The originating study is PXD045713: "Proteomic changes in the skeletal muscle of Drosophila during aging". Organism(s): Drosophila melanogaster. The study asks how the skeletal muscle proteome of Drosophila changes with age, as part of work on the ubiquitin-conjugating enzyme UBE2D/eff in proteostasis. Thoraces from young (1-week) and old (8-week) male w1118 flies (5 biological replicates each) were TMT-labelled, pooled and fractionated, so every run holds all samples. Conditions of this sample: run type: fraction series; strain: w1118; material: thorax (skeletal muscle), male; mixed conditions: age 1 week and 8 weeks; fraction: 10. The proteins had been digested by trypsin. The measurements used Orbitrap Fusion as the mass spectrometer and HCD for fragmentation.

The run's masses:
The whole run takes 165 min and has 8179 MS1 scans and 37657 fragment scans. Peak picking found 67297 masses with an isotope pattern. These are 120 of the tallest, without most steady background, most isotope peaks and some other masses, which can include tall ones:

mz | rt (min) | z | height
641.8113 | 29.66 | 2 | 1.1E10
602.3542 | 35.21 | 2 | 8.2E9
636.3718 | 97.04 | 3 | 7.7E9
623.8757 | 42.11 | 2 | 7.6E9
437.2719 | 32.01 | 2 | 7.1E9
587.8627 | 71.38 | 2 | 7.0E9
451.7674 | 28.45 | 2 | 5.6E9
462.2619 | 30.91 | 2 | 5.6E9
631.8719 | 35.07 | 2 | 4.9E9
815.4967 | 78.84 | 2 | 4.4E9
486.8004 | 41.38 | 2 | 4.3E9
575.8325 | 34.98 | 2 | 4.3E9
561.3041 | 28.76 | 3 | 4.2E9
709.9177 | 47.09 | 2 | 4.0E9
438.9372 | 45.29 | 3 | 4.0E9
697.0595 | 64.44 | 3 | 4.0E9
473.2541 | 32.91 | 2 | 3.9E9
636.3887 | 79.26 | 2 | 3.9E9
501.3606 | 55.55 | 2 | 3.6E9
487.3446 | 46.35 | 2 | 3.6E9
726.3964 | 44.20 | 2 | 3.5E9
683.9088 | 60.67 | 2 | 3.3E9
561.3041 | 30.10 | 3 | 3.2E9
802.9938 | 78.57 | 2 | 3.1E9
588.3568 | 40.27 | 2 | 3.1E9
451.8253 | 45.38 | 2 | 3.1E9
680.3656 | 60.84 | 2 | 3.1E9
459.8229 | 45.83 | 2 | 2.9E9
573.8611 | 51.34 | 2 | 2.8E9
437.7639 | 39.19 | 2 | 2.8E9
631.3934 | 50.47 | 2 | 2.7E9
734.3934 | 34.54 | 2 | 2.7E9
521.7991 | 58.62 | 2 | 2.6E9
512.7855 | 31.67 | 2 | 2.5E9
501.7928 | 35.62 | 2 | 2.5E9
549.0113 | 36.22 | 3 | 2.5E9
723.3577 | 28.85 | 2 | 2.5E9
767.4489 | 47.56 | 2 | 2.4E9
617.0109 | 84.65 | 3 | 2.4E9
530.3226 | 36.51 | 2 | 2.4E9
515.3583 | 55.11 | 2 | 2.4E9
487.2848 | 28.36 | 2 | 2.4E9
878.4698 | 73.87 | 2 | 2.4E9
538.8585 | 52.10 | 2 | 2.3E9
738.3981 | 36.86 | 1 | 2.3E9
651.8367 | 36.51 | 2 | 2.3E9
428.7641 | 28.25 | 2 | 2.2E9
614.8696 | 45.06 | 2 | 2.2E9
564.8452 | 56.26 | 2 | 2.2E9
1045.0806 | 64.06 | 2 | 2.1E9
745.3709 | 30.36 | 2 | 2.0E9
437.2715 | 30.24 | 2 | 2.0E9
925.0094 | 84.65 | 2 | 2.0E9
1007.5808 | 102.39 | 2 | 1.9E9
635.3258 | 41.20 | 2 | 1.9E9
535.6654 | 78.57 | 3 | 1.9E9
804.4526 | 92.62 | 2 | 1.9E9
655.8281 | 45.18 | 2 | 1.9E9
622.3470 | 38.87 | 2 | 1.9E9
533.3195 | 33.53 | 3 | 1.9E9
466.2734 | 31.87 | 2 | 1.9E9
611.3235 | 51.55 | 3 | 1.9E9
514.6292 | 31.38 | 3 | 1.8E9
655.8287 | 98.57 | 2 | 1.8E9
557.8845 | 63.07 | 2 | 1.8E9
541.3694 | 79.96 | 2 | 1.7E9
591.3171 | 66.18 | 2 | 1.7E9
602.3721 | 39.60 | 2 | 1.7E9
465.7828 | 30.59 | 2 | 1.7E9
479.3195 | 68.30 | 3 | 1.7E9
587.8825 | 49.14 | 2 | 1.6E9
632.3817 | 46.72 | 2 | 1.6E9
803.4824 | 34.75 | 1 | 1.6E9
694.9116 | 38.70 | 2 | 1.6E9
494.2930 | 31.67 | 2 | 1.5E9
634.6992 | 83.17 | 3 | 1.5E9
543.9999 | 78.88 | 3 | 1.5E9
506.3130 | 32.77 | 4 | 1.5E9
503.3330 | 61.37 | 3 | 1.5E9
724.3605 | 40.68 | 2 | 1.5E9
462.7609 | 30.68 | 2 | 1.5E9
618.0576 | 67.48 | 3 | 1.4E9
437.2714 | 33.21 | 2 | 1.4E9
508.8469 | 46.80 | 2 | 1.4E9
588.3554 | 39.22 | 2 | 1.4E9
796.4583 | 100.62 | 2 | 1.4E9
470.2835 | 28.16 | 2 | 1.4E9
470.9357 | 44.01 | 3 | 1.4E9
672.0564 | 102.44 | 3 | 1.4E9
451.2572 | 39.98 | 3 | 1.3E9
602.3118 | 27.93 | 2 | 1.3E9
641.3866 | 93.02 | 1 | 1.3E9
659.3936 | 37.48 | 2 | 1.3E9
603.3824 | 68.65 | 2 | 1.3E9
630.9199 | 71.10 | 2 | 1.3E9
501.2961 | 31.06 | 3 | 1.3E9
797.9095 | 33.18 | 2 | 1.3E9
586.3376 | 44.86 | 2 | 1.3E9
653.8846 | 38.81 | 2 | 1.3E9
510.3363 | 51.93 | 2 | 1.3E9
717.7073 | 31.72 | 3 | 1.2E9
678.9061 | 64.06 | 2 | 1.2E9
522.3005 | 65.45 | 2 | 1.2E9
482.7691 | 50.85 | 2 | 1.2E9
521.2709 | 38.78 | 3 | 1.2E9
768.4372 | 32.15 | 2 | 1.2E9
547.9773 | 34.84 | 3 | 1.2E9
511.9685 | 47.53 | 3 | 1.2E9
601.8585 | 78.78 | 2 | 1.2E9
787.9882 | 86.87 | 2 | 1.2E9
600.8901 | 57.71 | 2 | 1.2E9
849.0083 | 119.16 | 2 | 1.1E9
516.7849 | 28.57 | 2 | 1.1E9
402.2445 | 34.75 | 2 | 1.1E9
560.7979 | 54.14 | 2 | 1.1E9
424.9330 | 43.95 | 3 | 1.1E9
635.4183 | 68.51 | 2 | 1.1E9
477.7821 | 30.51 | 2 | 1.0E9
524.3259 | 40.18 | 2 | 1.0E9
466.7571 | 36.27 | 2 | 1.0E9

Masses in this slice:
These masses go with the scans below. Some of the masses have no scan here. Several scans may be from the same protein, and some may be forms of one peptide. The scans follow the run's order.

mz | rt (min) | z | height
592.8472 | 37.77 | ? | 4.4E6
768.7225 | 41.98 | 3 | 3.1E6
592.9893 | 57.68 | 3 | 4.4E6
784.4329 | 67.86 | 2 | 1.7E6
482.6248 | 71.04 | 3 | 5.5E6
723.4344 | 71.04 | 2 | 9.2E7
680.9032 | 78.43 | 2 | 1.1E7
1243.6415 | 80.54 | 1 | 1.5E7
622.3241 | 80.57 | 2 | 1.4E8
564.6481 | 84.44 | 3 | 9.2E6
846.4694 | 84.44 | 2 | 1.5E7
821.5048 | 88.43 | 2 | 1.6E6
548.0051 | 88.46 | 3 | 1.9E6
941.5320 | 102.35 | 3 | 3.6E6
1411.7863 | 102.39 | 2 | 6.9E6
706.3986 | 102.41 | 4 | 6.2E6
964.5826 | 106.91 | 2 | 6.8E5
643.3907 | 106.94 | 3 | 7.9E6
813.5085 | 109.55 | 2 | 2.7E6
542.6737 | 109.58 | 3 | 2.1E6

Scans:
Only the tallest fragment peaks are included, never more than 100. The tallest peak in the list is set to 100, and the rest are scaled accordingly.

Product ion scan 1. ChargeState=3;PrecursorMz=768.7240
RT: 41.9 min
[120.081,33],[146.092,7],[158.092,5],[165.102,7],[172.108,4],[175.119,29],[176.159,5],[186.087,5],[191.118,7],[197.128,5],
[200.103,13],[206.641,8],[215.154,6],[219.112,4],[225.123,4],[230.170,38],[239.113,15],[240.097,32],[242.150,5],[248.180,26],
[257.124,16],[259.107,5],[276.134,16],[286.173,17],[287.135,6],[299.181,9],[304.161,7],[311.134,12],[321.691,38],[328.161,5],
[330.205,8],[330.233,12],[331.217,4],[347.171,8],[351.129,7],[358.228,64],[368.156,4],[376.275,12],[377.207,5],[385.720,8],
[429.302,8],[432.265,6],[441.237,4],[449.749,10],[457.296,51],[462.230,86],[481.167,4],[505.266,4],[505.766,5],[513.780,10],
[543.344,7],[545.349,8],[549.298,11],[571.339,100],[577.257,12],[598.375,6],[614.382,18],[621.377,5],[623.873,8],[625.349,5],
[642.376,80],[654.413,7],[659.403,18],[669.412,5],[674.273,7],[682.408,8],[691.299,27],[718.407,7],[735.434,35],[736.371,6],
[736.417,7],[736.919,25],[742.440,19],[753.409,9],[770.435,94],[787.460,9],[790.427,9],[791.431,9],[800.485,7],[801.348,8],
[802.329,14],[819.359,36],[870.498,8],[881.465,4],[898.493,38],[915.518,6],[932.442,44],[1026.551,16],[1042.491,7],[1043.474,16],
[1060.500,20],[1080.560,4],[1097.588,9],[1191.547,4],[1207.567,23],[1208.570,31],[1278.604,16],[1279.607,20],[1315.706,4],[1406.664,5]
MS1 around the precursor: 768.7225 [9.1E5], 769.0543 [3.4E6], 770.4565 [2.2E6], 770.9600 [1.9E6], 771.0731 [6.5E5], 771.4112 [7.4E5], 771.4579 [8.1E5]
Interpreted peaks: y1 +R 175.119, y2 +E 304.161, y4 +GT 462.230, y5 +D 577.257, y6 +N 691.299, y7 +Q 819.359, y8 +L 932.442, y9 +Q 1060.500, y10 +F 1207.567, y11 +A 1278.604, y12 +Q 1406.664, b1 +[TMT6plex]-Q 358.228, b2 +V 457.296, b3 +N 571.339, b4 +A 642.376, b5 +Q 770.435, b6 +Q 898.493, b7 +Q 1026.551, b8 +A 1097.588, y1-NH3 158.092, y2-NH3 287.135, y6-NH3 674.273, y7-H2O 801.348, y7-NH3 802.329, y9-H2O 1042.491, y9-NH3 1043.474, b4-NH3 625.349, b5-NH3 753.409, b6-NH3 881.465, b8-NH3 1080.560, a1 330.233, a2 429.302, a3 543.344, a4 614.382, a5 742.440, a6 870.498, int. AQ-CO 172.108, int. NA 186.087, int. AF-CO 191.118, int. AQ 200.103, int. AF 219.112, int. QL 242.150, int. QQ 257.124, int. FQ 276.134, int. AQQ 328.161, int. QAF 347.171, immonium F 120.081, cleaved tag 230.170, y10+i 1208.570, y11+i 1279.607
Likeliest peptide: [TMT6plex]-QVNAQQQAFQLQNDGTER, confident
From: LD03052p (Dmel\CG5445, Q9VX56)

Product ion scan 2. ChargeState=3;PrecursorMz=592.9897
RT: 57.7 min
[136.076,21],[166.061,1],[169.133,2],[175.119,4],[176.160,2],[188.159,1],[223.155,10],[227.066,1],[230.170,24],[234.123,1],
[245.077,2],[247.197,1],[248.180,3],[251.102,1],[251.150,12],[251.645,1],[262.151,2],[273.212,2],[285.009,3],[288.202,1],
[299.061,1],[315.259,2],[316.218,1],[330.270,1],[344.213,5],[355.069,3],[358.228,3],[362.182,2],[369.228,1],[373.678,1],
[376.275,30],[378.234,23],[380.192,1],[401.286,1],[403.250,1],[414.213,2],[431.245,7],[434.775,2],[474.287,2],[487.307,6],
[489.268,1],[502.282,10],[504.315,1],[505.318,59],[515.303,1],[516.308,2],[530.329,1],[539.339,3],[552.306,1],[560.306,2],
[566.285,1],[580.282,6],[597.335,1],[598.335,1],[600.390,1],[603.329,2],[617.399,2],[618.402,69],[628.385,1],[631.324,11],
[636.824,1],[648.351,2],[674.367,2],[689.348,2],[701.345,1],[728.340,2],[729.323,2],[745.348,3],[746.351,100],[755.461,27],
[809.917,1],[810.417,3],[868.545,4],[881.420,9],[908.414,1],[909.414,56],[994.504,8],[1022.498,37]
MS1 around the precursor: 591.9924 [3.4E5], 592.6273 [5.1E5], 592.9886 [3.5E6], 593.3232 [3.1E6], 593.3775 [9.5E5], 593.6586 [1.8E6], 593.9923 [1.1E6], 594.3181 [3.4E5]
Interpreted peaks: y1 +K[TMT6plex] 376.275, y2 +E 505.318, y3 +L 618.402, y4 +H 755.461, y4^2 378.234, y5 +L 868.545, y5^2 434.775, y6^2 +Y 516.308, b1 +[TMT6plex]-N 344.213, b2 +S 431.245, b3 +A 502.282, b4 +E 631.324, b5 +D 746.351, b6 +Y 909.414, b7 +L 1022.498, b8^2 +H 580.282, b9^2 +L 636.824, b10^2 +E 701.345, y2-H2O 487.307, y3-H2O 600.390, y4-H2O^2 369.228, b5-H2O 728.340, b5-NH3 729.323, a1 316.218, a2 403.250, a3 474.287, a4 603.329, a6 881.420, a7 994.504, int. LH-CO 223.155, int. ED-H2O 227.066, int. ED 245.077, int. LH 251.150, int. HLE-H2O 362.182, int. HLE 380.192, int. YLH 414.213, immonium Y 136.076, cleaved tag 230.170
Likeliest peptide: [TMT6plex]-NSAEDYLHLEK[TMT6plex], confident
From: Tetraspanin (Tsp42Eh, A1Z6T8)

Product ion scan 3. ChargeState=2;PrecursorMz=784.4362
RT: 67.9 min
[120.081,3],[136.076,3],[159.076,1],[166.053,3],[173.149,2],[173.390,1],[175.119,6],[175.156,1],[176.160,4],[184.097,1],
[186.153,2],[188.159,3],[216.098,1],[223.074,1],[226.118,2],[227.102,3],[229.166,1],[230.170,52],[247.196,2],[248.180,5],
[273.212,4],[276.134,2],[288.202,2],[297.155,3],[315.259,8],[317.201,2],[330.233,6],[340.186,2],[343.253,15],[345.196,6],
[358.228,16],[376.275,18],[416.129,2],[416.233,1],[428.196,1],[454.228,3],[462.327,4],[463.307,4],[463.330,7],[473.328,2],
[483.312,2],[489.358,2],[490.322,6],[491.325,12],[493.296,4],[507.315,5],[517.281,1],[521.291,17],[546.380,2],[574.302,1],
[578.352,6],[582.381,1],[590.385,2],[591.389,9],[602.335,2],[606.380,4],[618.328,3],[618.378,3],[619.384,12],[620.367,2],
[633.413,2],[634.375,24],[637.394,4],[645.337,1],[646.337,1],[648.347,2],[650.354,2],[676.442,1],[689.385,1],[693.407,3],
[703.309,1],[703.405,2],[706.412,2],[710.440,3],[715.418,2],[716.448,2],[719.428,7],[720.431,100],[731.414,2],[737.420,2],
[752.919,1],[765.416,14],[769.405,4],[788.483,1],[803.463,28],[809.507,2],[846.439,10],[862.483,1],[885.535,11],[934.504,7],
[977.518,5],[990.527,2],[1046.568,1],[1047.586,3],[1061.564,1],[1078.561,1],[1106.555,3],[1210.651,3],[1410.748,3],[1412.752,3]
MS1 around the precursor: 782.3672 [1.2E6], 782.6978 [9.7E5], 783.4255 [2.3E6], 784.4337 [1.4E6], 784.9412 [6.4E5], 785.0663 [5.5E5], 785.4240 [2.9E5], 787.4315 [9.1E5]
Interpreted peaks: y1 +K[TMT6plex] 376.275, y2 +M 507.315, y3 +A 578.352, y4 +Q 706.412, y5 +P 803.463, y6 +M 934.504, y7 +L 1047.586, y8 +Y 1210.651, b1 +[TMT6plex]-Q 358.228, b2 +Y 521.291, b3 +L 634.375, b4 +M 765.416, b6 +PQ 990.527, b7 +A 1061.564, y4-NH3 689.385, y4-NH3^2 345.196, a1 330.233, a2 493.296, a3 606.380, a4 737.420, int. PQA 297.155, int. MPQA 428.196, immonium Y 136.076, cleaved tag 230.170
Likeliest peptide: [TMT6plex]-QYLMPQAMK[TMT6plex], fairly confident
From: Lon protease homolog, mitochondrial (Lon, Q7KUT2)

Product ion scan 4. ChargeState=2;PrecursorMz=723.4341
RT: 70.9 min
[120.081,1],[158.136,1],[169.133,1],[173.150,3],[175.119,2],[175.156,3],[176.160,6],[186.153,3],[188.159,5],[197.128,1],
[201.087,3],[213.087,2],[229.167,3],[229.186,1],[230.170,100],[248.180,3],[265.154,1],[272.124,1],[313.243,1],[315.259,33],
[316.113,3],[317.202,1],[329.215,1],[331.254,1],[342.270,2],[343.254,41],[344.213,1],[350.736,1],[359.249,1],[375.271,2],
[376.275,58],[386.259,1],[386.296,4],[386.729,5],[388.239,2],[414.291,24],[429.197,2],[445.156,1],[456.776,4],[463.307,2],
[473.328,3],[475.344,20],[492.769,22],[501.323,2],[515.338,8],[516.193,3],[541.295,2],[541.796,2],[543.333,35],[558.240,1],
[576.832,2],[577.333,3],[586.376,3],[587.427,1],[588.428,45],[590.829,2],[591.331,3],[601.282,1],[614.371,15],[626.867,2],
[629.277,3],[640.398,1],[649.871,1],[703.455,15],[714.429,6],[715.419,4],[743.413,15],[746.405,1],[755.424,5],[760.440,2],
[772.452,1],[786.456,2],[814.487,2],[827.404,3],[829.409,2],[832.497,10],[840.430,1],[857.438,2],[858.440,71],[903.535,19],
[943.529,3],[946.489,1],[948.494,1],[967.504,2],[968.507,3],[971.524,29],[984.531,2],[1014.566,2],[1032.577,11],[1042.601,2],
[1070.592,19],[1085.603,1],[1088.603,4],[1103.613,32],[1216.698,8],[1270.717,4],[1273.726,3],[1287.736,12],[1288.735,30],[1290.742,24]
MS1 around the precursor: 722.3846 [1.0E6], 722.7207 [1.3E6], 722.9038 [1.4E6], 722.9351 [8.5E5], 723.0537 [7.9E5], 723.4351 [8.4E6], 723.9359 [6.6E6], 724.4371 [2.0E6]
Interpreted peaks: y1 +K[TMT6plex] 376.275, y2 +V 475.344, y3 +L 588.428, y4 +D 703.455, y5 +E 832.497, y6 +A 903.535, y7 +E 1032.577, y8 +A 1103.613, b1 +[TMT6plex]-I 343.254, b2 +A 414.291, b3 +E 543.333, b4 +A 614.371, b5 +E 743.413, b6 +D 858.440, b7 +L 971.524, b8 +V 1070.592, y1-NH3 359.249, y5-H2O 814.487, y7-H2O 1014.566, y8-H2O 1085.603, b6-H2O 840.430, a1 315.259, a2 386.296, a3 515.338, a4 586.376, a5 715.419, a7 943.529, a8 1042.601, p-H2O^2 714.429, int. AE 201.087, int. AEA 272.124, int. AED 316.113, int. AEDL 429.197, int. EAED 445.156, cleaved tag 230.170
Likeliest peptide: [TMT6plex]-IAEAEDLVK[TMT6plex], confident
From: Gamma-soluble NSF attachment protein (gammaSnap1, Q9U6R9)

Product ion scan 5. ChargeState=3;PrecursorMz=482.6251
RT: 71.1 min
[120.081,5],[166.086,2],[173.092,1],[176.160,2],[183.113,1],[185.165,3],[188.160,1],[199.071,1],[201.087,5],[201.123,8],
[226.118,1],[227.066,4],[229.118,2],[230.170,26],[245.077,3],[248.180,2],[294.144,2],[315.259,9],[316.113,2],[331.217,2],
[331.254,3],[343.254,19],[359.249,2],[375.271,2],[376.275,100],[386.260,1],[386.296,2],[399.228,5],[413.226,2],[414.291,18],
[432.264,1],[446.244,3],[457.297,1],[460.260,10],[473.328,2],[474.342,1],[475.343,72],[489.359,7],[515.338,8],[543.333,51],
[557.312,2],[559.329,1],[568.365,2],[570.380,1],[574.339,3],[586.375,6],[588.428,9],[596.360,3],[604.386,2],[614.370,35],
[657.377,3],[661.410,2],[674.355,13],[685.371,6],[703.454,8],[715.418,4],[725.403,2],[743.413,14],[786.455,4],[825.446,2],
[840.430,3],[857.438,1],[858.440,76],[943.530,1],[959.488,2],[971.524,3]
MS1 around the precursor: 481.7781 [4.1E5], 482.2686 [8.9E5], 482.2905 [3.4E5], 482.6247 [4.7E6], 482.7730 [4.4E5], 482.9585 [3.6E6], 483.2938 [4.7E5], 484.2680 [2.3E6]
The same neutral mass as scan 4, at another charge and at about the same time. Recurring here: scan 4's b4, b5, b6, b7, y1, y2, y3 and y4.
Interpreted peaks: y1 +K[TMT6plex] 376.275, y2 +V 475.343, y3 +L 588.428, y4 +D 703.454, b1 +[TMT6plex]-I 343.254, b2 +A 414.291, b3 +E 543.333, b4 +A 614.370, b5 +E 743.413, b6 +D 858.440, b7 +L 971.524, y1-NH3 359.249, b4-H2O 596.360, b5-H2O 725.403, b6-H2O 840.430, a1 315.259, a2 386.296, a3 515.338, a4 586.375, a5 715.418, a7 943.530, int. AE-CO 173.092, int. AE 201.087, int. DL-CO 201.123, int. ED-H2O 227.066, int. DL 229.118, int. ED 245.077, int. AED 316.113, cleaved tag 230.170
Likeliest peptide: [TMT6plex]-IAEAEDLVK[TMT6plex], confident
From: Gamma-soluble NSF attachment protein (gammaSnap1, Q9U6R9)
Likely co-fragmented peptide: [TMT6plex]-SEIDLGDIK[TMT6plex]/3 at m/z 483.28, with b2 446.244, y2 489.359, b3 559.329, y3 604.386, y4 661.410, b4 674.355, b7 959.488

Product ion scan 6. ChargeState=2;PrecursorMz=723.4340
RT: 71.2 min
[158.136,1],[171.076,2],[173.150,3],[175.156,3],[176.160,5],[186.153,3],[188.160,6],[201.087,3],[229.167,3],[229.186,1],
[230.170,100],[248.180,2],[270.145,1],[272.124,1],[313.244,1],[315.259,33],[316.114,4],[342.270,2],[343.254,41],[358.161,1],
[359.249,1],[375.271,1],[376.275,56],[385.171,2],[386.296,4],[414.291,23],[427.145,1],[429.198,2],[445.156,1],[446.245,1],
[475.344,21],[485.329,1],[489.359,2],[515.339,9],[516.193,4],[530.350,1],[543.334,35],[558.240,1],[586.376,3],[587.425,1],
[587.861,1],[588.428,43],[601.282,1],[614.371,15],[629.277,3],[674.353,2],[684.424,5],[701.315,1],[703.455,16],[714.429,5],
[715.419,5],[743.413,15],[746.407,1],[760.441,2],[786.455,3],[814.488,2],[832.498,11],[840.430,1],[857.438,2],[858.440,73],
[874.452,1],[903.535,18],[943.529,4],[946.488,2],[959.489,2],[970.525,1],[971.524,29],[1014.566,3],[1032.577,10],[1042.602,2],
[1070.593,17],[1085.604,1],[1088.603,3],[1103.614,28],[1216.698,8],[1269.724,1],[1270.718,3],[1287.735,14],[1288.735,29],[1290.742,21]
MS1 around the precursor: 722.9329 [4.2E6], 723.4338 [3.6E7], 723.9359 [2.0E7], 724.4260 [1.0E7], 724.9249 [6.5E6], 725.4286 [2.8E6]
The same neutral mass as scan 5, in a different charge state and at about the same time. Shared peaks include that scan's b4, b5, b6, b7, y1, y2, y3 and y4.
Interpreted peaks: y1 +K[TMT6plex] 376.275, y2 +V 475.344, y3 +L 588.428, y4 +D 703.455, y5 +E 832.498, y6 +A 903.535, y7 +E 1032.577, y8 +A 1103.614, b1 +[TMT6plex]-I 343.254, b2 +A 414.291, b3 +E 543.334, b4 +A 614.371, b5 +E 743.413, b6 +D 858.440, b7 +L 971.524, b8 +V 1070.593, y1-NH3 359.249, y5-H2O 814.488, y7-H2O 1014.566, y8-H2O 1085.604, b6-H2O 840.430, a1 315.259, a2 386.296, a3 515.339, a4 586.376, a5 715.419, a7 943.529, a8 1042.602, p-H2O^2 714.429, int. AE 201.087, int. AEA 272.124, int. AED 316.114, int. EDL 358.161, int. AEDL 429.198, int. EAED 445.156, cleaved tag 230.170
Likeliest peptide: [TMT6plex]-IAEAEDLVK[TMT6plex], confident
From: Gamma-soluble NSF attachment protein (gammaSnap1, Q9U6R9)

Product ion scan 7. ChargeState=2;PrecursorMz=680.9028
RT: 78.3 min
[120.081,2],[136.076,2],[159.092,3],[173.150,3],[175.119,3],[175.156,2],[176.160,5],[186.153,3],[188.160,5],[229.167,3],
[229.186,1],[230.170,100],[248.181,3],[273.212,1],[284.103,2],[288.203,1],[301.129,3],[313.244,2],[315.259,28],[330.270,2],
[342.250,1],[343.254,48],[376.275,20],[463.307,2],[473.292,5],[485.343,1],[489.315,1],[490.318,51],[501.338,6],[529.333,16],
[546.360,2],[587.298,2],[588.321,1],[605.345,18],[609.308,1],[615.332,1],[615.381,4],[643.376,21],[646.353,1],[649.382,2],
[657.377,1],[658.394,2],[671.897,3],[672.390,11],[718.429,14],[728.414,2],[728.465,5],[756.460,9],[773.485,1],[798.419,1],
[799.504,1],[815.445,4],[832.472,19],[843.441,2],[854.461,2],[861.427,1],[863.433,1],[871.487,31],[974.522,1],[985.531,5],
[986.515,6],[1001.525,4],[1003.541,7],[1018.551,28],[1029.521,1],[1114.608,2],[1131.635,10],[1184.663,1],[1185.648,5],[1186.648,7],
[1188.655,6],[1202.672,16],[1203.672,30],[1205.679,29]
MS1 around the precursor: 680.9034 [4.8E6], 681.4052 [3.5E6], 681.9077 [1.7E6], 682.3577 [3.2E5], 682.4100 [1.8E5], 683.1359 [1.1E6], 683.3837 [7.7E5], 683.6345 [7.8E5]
Interpreted peaks: y1 +K[TMT6plex] 376.275, y2 +N 490.318, y3 +D 605.345, y4 +L 718.429, y5 +N 832.472, y6 +W 1018.551, b1 +[TMT6plex]-L 343.254, b2 +W 529.333, b3 +N 643.376, b4 +L 756.460, b5 +D 871.487, b6 +N 985.531, y2-NH3 473.292, y3-NH3 588.321, y5-NH3 815.445, y6-NH3 1001.525, b5-NH3 854.461, a1 315.259, a2 501.338, a3 615.381, a4 728.465, p-H2O^2 671.897, p-NH3^2 672.390, int. WN 301.129, immonium W 159.092, cleaved tag 230.170
Likeliest peptide: [TMT6plex]-LWNLDNK[TMT6plex], confident
From: Connector of kinase to AP-1, isoform E (Cka, D3DML3)

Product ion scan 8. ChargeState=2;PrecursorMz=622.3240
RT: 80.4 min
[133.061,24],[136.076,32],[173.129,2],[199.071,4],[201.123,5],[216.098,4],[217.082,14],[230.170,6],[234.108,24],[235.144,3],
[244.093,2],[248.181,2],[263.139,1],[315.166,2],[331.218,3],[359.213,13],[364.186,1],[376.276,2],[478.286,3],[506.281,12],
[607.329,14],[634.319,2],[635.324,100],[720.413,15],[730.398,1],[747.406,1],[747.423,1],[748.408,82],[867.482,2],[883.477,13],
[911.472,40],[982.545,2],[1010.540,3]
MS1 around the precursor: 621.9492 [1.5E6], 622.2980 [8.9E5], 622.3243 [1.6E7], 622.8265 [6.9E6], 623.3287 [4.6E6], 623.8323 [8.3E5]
Interpreted peaks: y1 +N 133.061, y2 +T 234.108, b1 +[TMT6plex]-E 359.213, b2 +F 506.281, b3 +E 635.324, b4 +I 748.408, b5 +Y 911.472, b6 +V 1010.540, y2-H2O 216.098, y2-NH3 217.082, y3-H2O 315.166, b4-H2O 730.398, a1 331.218, a2 478.286, a3 607.329, a4 720.413, a5 883.477, a6 982.545, int. VT-CO 173.129, int. VT 201.123, int. YV-CO 235.144, int. YV 263.139, int. YVT 364.186, immonium Y 136.076, cleaved tag 230.170
Likeliest peptide: [TMT6plex]-EFEIYVTN, confident
From: LD46156p (CG10527, Q8MR08)

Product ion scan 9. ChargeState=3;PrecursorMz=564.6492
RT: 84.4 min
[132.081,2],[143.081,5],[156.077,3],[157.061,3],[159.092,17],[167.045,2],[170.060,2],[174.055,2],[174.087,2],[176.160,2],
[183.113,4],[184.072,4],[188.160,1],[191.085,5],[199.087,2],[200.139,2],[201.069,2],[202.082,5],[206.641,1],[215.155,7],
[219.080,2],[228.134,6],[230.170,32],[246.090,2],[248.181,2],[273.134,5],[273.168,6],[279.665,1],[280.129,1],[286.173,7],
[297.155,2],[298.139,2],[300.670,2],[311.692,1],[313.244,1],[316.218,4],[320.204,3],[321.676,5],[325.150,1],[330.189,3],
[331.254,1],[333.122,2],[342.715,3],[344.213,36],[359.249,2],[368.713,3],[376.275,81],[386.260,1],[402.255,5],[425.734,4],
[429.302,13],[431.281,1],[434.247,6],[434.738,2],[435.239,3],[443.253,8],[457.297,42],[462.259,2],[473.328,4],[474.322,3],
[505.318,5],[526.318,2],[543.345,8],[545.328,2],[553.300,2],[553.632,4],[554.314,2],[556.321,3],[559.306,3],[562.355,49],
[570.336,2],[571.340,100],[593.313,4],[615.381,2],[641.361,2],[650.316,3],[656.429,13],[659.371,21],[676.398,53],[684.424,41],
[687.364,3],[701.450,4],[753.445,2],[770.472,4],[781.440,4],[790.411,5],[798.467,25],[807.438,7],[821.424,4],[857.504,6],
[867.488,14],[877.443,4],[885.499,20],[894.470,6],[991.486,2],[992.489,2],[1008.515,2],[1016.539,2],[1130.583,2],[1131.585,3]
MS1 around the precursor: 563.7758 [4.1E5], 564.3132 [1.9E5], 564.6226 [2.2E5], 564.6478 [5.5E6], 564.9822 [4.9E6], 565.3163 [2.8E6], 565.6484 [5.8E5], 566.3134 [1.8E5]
Interpreted peaks: y1 +K[TMT6plex] 376.275, y2 +W 562.355, y3 +N 676.398, y4 +M 807.438, y5 +S 894.470, y6 +N 1008.515, b1 +[TMT6plex]-N 344.213, b2 +I 457.297, b3 +N 571.340, b4 +L 684.424, b5 +N 798.467, b6 +S 885.499, b7 +M 1016.539, b8 +N 1130.583, y1-NH3 359.249, y2-NH3 545.328, y2-NH3^2 273.168, y3-NH3 659.371, y3-NH3^2 330.189, y4-NH3 790.411, y5-NH3 877.443, y6-NH3 991.486, b3-NH3 554.314, b5-NH3 781.440, b6-H2O 867.488, a1 316.218, a2 429.302, a3 543.345, a4 656.429, a5 770.472, a6 857.504, int. NS-CO 174.087, int. NS-H2O 184.072, int. SM-CO 191.085, int. IN-CO 200.139, int. SM-H2O 201.069, int. NS 202.082, int. SM 219.080, int. IN 228.134, int. MN 246.090, int. NSM 333.122, immonium W 159.092, cleaved tag 230.170, y6-NH3+i 992.489, b8+i 1131.585
Likeliest peptide: [TMT6plex]-NINLNSMNWK[TMT6plex], confident
From: ATP synthase protein 8 (mt:ATPase8, P84345)

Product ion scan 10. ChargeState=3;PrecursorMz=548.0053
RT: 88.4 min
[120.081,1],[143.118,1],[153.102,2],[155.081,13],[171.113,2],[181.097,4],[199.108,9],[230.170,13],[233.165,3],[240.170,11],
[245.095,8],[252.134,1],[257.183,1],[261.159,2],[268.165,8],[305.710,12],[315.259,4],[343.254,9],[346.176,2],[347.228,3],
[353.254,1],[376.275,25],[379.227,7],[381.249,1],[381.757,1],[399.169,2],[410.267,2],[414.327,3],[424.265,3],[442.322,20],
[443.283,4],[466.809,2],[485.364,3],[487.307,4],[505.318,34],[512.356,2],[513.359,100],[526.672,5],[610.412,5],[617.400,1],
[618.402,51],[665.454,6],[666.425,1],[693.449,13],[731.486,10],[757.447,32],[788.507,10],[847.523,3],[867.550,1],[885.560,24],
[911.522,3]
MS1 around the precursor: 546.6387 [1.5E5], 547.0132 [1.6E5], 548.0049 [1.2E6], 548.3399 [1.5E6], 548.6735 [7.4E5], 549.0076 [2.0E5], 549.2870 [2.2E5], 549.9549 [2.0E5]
Interpreted peaks: y1 +K[TMT6plex] 376.275, y2 +E 505.318, y3 +L 618.402, y4 +I 731.486, y5 +G 788.507, y6 +P 885.560, y6^2 443.283, b1 +[TMT6plex]-I 343.254, b2 +V 442.322, b3 +A 513.359, b4 +P 610.412, b5 +M[Oxidation] 757.447, b7 +PG 911.522, y2-H2O 487.307, y6-H2O 867.550, b5-CH4SO 693.449, b7-CH4SO 847.523, a1 315.259, a2 414.327, a3 485.364, p-CH4SO^3 526.672, int. VA-CO 143.118, int. PG 155.081, int. VA 171.113, int. PM[Oxidation] 245.095, int. VAP 268.165, int. PGIL 381.249, int. PM[Oxidation]PG 399.169, cleaved tag 230.170
Likeliest peptide: [TMT6plex]-IVAPM[Oxidation]PGILEK[TMT6plex], confident
From: GM14617p (Mccc1, Q9V9T5)

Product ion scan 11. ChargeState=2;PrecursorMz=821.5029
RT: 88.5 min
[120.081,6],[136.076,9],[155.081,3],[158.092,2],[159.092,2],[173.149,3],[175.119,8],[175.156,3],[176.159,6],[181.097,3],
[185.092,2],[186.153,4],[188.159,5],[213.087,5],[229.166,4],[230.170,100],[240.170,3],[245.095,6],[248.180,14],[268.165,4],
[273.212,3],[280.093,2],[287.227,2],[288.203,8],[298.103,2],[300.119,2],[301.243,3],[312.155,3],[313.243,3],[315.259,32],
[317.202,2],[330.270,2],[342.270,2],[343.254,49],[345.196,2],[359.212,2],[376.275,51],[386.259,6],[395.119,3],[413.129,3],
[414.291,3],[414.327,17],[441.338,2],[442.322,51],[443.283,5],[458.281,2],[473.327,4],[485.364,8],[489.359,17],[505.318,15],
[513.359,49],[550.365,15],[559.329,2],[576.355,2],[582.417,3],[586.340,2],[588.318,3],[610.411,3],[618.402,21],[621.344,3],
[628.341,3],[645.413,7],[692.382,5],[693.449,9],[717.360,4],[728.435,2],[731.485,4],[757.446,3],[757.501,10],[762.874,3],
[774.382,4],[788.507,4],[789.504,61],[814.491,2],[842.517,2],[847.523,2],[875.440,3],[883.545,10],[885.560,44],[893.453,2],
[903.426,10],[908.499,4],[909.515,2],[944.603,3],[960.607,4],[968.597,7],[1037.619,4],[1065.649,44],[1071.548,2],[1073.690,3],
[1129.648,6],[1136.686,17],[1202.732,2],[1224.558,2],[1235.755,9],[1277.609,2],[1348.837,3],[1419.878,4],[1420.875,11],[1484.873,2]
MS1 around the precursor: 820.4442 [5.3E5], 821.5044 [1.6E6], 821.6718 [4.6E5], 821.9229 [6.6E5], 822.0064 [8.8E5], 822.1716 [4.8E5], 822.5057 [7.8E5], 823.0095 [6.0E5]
Same neutral mass as scan 10, at another charge and at about the same time. The peaks in common include that scan's b5, y1, y2, y3, y4, y5, y6 and y6^2.
Interpreted peaks: y1 +K[TMT6plex] 376.275, y2 +E 505.318, y3 +L 618.402, y4 +I 731.485, y5 +G 788.507, y6 +P 885.560, y6^2 443.283, y8 +PM[Oxidation] 1129.648, b1 +[TMT6plex]-I 343.254, b2 +V 442.322, b3 +A 513.359, b4 +P 610.411, b5 +M[Oxidation] 757.446, y7-CH4SO 968.597, y8-CH4SO 1065.649, y9-CH4SO 1136.686, y10-CH4SO 1235.755, b5-CH4SO 693.449, b7-CH4SO 847.523, b8-CH4SO 960.607, b9-CH4SO 1073.690, b10-CH4SO 1202.732, a1 315.259, a2 414.327, a3 485.364, a4 582.417, p-CH4SO^2 789.504, int. VAP 268.165, cleaved tag 230.170
Likeliest peptide: [TMT6plex]-IVAPM[Oxidation]PGILEK[TMT6plex], confident
From: GM14617p (Mccc1, Q9V9T5)

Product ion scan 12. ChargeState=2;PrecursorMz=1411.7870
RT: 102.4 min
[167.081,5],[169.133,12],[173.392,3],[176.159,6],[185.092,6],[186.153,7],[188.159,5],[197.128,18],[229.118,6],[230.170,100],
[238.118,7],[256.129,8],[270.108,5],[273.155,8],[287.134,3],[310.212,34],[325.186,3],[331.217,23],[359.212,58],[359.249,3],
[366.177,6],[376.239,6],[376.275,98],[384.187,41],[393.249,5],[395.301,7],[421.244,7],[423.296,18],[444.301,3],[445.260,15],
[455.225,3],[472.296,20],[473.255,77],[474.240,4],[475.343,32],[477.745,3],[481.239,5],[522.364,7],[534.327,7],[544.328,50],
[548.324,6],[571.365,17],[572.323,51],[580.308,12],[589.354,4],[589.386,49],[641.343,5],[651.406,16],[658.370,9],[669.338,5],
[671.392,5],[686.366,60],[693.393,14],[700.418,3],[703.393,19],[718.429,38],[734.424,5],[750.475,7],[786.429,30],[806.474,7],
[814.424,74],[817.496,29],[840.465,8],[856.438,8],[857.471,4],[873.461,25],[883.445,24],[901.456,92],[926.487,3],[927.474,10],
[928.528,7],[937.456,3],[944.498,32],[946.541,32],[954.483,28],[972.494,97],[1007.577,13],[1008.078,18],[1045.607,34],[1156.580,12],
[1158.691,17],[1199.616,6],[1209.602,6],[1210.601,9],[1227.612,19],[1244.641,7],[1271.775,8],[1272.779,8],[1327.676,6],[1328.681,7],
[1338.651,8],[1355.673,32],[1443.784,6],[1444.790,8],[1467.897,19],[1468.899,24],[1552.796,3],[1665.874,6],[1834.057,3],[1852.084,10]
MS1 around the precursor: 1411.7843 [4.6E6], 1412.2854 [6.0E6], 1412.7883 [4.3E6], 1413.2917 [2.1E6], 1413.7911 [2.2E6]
Interpreted peaks: y1 +K[TMT6plex] 376.275, y2 +V 475.343, y3 +N 589.386, y4 +E 718.429, y5 +V 817.496, y6 +E 946.541, y7 +V 1045.607, y8 +I 1158.691, y9 +L 1271.775, y11 +PV 1467.897, b1 +[TMT6plex]-E 359.212, b2 +N 473.255, b3 +V 572.323, b4 +N 686.366, b5 +Q 814.424, b6 +S 901.456, b7 +A 972.494, b9 +PS 1156.580, b10 +A 1227.612, b11 +Q 1355.673, y1-NH3 359.249, y4-H2O 700.418, y6-H2O 928.528, y15-NH3 1834.057, b4-NH3 669.338, b6-H2O 883.445, b7-H2O 954.483, b10-H2O 1209.602, b11-NH3 1338.651, a1 331.217, a2 445.260, a3 544.328, a4 658.370, a5 786.429, a6 873.461, a7 944.498, a10 1199.616, a11 1327.676, int. PS-H2O 167.081, int. PV-CO 169.133, int. PS 185.092, int. PV 197.128, int. VE 229.118, int. SAP-H2O 238.118, int. SAP 256.129, int. QSA 287.134, int. PVL 310.212, int. QPV 325.186, int. QSAP 384.187, int. PVLI 423.296, int. PSAQP 481.239, int. PVLIV 522.364, int. PSAQPV 580.308, int. PVLIVE 651.406, cleaved tag 230.170, y9+i 1272.779, a11+i 1328.681, y11+i 1468.899
Likeliest peptide: [TMT6plex]-ENVNQSAPSAQPVLIVEVENVK[TMT6plex], confident
From: Lon protease homolog, mitochondrial (Lon, Q7KUT2)

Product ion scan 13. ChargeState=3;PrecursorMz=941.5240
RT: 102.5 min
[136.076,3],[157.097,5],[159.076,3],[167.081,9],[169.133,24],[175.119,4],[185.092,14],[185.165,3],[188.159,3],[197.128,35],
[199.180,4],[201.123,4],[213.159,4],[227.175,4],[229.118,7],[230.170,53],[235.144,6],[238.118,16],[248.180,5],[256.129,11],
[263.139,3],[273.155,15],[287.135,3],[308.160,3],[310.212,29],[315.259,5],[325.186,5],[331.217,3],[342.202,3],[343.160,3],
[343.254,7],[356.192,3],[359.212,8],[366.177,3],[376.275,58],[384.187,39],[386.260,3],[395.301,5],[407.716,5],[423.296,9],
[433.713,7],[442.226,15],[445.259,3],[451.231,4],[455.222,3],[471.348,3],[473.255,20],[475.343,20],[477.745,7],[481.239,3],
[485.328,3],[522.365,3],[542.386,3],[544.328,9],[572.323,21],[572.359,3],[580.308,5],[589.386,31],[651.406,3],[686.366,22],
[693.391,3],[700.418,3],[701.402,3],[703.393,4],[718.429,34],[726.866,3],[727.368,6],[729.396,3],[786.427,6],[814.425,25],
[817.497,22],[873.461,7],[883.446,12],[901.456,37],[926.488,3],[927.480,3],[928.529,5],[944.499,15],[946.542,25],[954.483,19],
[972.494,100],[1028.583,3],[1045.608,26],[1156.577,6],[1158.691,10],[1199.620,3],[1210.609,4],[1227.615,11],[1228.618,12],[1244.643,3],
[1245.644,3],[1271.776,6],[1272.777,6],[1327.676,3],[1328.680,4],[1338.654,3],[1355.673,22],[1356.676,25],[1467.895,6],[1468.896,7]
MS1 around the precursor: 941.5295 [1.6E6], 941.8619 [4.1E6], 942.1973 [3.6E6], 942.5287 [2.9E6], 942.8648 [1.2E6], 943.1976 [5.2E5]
Same neutral mass as scan 12, at another charge and at about the same time. Recurring here: that scan's y3, y4, y5, y6, y7, y8, y9 and y11.
Interpreted peaks: y1 +K[TMT6plex] 376.275, y2 +V 475.343, y3 +N 589.386, y4 +E 718.429, y5 +V 817.497, y6 +E 946.542, y7 +V 1045.608, y8 +I 1158.691, y9 +L 1271.776, y11 +PV 1467.895, b1 +[TMT6plex]-E 359.212, b2 +N 473.255, b3 +V 572.323, b4 +N 686.366, b5 +Q 814.425, b6 +S 901.456, b7 +A 972.494, b9 +PS 1156.577, b10 +A 1227.615, b11 +Q 1355.673, y3-NH3 572.359, y4-H2O 700.418, y4-NH3 701.402, y6-H2O 928.529, y7-NH3 1028.583, b6-H2O 883.446, b7-H2O 954.483, b11-NH3 1338.654, a1 331.217, a2 445.259, a3 544.328, a5 786.427, a6 873.461, a7 944.499, a10 1199.620, a11 1327.676, int. PS-CO 157.097, int. SA 159.076, int. PS-H2O 167.081, int. PV-CO 169.133, int. PS 185.092, int. VL-CO 185.165, int. PV 197.128, int. LI-CO 199.180, int. VE-CO 201.123, int. VL 213.159, int. LI 227.175, int. VE 229.118, int. SAP-H2O 238.118, int. SAP 256.129, int. QSA 287.135, int. PVL 310.212, int. QPV 325.186, int. IVE 342.202, int. VEN 343.160, int. QSAP 384.187, int. PVLI 423.296, int. VENV 442.226, int. PSAQP 481.239, int. PVLIV 522.365, int. PSAQPV 580.308, int. PVLIVE 651.406, cleaved tag 230.170, b10+i 1228.618, y9+i 1272.777, a11+i 1328.680, b11+i 1356.676, y11+i 1468.896
Likeliest peptide: [TMT6plex]-ENVNQSAPSAQPVLIVEVENVK[TMT6plex], confident
From: Lon protease homolog, mitochondrial (Lon, Q7KUT2)

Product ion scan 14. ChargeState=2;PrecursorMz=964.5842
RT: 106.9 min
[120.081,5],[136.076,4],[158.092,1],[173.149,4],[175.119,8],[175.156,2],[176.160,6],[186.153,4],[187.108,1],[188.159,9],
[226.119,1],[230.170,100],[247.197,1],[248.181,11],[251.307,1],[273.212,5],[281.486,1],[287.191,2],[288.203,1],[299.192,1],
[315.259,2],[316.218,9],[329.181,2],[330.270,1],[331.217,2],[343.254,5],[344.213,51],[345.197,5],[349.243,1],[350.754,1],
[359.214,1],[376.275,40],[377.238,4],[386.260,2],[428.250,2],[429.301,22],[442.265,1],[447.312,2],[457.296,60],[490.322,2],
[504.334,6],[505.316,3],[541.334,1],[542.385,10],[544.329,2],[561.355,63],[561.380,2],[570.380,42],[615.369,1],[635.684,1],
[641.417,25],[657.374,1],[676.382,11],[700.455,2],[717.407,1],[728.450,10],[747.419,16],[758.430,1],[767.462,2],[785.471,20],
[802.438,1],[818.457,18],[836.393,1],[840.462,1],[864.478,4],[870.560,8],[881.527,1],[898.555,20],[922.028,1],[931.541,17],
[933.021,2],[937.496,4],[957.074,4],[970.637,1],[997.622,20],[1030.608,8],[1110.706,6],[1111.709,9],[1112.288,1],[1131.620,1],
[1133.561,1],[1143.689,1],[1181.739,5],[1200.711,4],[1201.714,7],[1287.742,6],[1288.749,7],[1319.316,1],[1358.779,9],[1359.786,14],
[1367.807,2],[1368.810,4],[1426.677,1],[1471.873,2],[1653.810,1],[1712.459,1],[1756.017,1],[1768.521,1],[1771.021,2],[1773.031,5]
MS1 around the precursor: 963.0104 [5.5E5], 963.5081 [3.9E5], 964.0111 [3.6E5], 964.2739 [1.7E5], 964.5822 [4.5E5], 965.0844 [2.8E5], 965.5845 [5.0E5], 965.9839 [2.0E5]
Interpreted peaks: y1 +K[TMT6plex] 376.275, y2 +Q 504.334, y3 +G 561.355, y4 +D 676.382, y5 +A 747.419, y6 +A 818.457, y7 +L 931.541, y8 +V 1030.608, y9 +L 1143.689, y10 +G 1200.711, y11 +S 1287.742, y12 +A 1358.779, y13 +I 1471.873, b1 +[TMT6plex]-N 344.213, b2 +L 457.296, b3 +I 570.380, b4 +A 641.417, b5 +S 728.450, b6 +G 785.471, b7 +L 898.555, b8 +V 997.622, b9 +L 1110.706, b10 +A 1181.739, b12 +AD 1367.807, y3-NH3 544.329, b6-H2O 767.462, b7-NH3 881.527, a1 316.218, a2 429.301, a3 542.385, a5 700.455, a7 870.560, int. IASG 329.181, cleaved tag 230.170, y11+i 1288.749, y12+i 1359.786
Likeliest peptide: [TMT6plex]-NLIASGLVLAADGQK[TMT6plex], confident
From: Isoleucine--tRNA ligase, cytoplasmic (IleRS, Q8MSW0)

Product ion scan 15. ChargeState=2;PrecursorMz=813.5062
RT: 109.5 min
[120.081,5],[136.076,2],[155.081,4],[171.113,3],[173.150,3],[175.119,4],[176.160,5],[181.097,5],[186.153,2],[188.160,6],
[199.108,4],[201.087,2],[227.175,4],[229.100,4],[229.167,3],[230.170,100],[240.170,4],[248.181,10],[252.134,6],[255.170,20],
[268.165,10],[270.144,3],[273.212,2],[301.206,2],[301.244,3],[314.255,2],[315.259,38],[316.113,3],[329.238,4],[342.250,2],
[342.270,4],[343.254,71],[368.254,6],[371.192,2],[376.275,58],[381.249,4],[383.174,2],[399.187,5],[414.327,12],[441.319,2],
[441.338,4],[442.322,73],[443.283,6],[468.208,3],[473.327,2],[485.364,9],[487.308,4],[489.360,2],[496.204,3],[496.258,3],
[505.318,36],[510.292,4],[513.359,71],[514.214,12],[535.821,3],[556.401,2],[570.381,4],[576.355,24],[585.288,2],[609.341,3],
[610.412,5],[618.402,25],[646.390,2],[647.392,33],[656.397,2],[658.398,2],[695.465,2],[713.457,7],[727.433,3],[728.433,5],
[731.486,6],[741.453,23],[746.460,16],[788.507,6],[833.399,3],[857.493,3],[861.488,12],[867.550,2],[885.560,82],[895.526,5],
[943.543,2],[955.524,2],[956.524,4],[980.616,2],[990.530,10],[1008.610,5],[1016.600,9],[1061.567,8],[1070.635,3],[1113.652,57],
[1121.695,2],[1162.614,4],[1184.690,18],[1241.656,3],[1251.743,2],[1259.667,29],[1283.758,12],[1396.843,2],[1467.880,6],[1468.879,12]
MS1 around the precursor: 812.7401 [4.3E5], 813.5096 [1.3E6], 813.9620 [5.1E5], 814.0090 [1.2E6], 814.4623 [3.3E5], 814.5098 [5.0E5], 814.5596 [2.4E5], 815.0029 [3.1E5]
Against scan 11, this peptide measures about 15.99 Da lighter. Shared peaks include scan 11's b4, y1, y2, y3, y4, y5, y6 and y6^2. Moved by the same mass: scan 11's b5 to 741.453, y8 to 1113.652.
Interpreted peaks: y1 +K[TMT6plex] 376.275, y2 +E 505.318, y3 +L 618.402, y4 +I 731.486, y5 +G 788.507, y6 +P 885.560, y6^2 443.283, y7 +M 1016.600, y8 +P 1113.652, y9 +A 1184.690, y10 +V 1283.758, b1 +[TMT6plex]-I 343.254, b2 +V 442.322, b3 +A 513.359, b4 +P 610.412, b5 +M 741.453, b7 +PG 895.526, b8 +I 1008.610, b9 +L 1121.695, y2-H2O 487.308, y6-H2O 867.550, a1 315.259, a2 414.327, a3 485.364, a5 713.457, a8 980.616, int. PG 155.081, int. VA 171.113, int. IL 227.175, int. PM 229.100, int. VAP 268.165, int. PGIL 381.249, int. PMPG 383.174, int. PMPGI 496.258, int. PGILE 510.292, int. PMPGIL 609.341, cleaved tag 230.170
Likeliest peptide: [TMT6plex]-IVAPMPGILEK[TMT6plex], confident
From: GM14617p (Mccc1, Q9V9T5)

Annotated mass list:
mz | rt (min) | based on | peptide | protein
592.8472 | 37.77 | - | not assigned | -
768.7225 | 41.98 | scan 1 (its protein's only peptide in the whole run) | [TMT6plex]-QVNAQQQAFQLQNDGTER | LD03052p (Q9VX56) (rests on one peptide)
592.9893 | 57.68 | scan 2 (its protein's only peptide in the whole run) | [TMT6plex]-NSAEDYLHLEK[TMT6plex] | Tsp42Eh (rests on one peptide)
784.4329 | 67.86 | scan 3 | [TMT6plex]-QYLMPQAMK[TMT6plex] | Lon
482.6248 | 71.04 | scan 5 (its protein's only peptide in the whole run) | [TMT6plex]-IAEAEDLVK[TMT6plex] | gammaSnap1 (rests on one peptide)
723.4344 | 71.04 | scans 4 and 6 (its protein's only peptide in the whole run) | [TMT6plex]-IAEAEDLVK[TMT6plex] | gammaSnap1 (rests on one peptide)
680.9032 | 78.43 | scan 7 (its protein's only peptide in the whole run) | [TMT6plex]-LWNLDNK[TMT6plex] | Cka (rests on one peptide)
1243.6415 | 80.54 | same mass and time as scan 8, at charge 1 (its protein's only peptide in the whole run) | [TMT6plex]-EFEIYVTN | LD46156p (Q8MR08) (rests on one peptide)
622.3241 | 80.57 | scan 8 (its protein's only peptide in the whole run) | [TMT6plex]-EFEIYVTN | LD46156p (Q8MR08) (rests on one peptide)
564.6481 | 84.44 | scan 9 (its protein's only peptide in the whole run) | [TMT6plex]-NINLNSMNWK[TMT6plex] | mt:ATPase8 (rests on one peptide)
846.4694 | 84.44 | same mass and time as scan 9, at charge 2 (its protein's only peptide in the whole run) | [TMT6plex]-NINLNSMNWK[TMT6plex] | mt:ATPase8 (rests on one peptide)
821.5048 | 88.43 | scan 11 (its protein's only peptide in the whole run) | [TMT6plex]-IVAPM[Oxidation]PGILEK[TMT6plex] | Mccc1 (rests on one peptide)
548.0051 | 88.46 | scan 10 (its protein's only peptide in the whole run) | [TMT6plex]-IVAPM[Oxidation]PGILEK[TMT6plex] | Mccc1 (rests on one peptide)
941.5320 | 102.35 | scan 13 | [TMT6plex]-ENVNQSAPSAQPVLIVEVENVK[TMT6plex] | Lon
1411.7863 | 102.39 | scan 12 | [TMT6plex]-ENVNQSAPSAQPVLIVEVENVK[TMT6plex] | Lon
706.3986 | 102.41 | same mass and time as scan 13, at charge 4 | [TMT6plex]-ENVNQSAPSAQPVLIVEVENVK[TMT6plex] | Lon
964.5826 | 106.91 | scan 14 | [TMT6plex]-NLIASGLVLAADGQK[TMT6plex] | IleRS
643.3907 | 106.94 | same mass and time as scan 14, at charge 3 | [TMT6plex]-NLIASGLVLAADGQK[TMT6plex] | IleRS
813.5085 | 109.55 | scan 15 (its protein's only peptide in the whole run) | [TMT6plex]-IVAPMPGILEK[TMT6plex] | Mccc1 (rests on one peptide)
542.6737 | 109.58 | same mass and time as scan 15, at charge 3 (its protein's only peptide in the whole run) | [TMT6plex]-IVAPMPGILEK[TMT6plex] | Mccc1 (rests on one peptide)

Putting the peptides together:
- Scans 3, 12 and 13: 2 peptides of Lon protease homolog, mitochondrial (Lon, Q7KUT2). These scans cover residues 299-320 and 713-721 of its 1024 residues.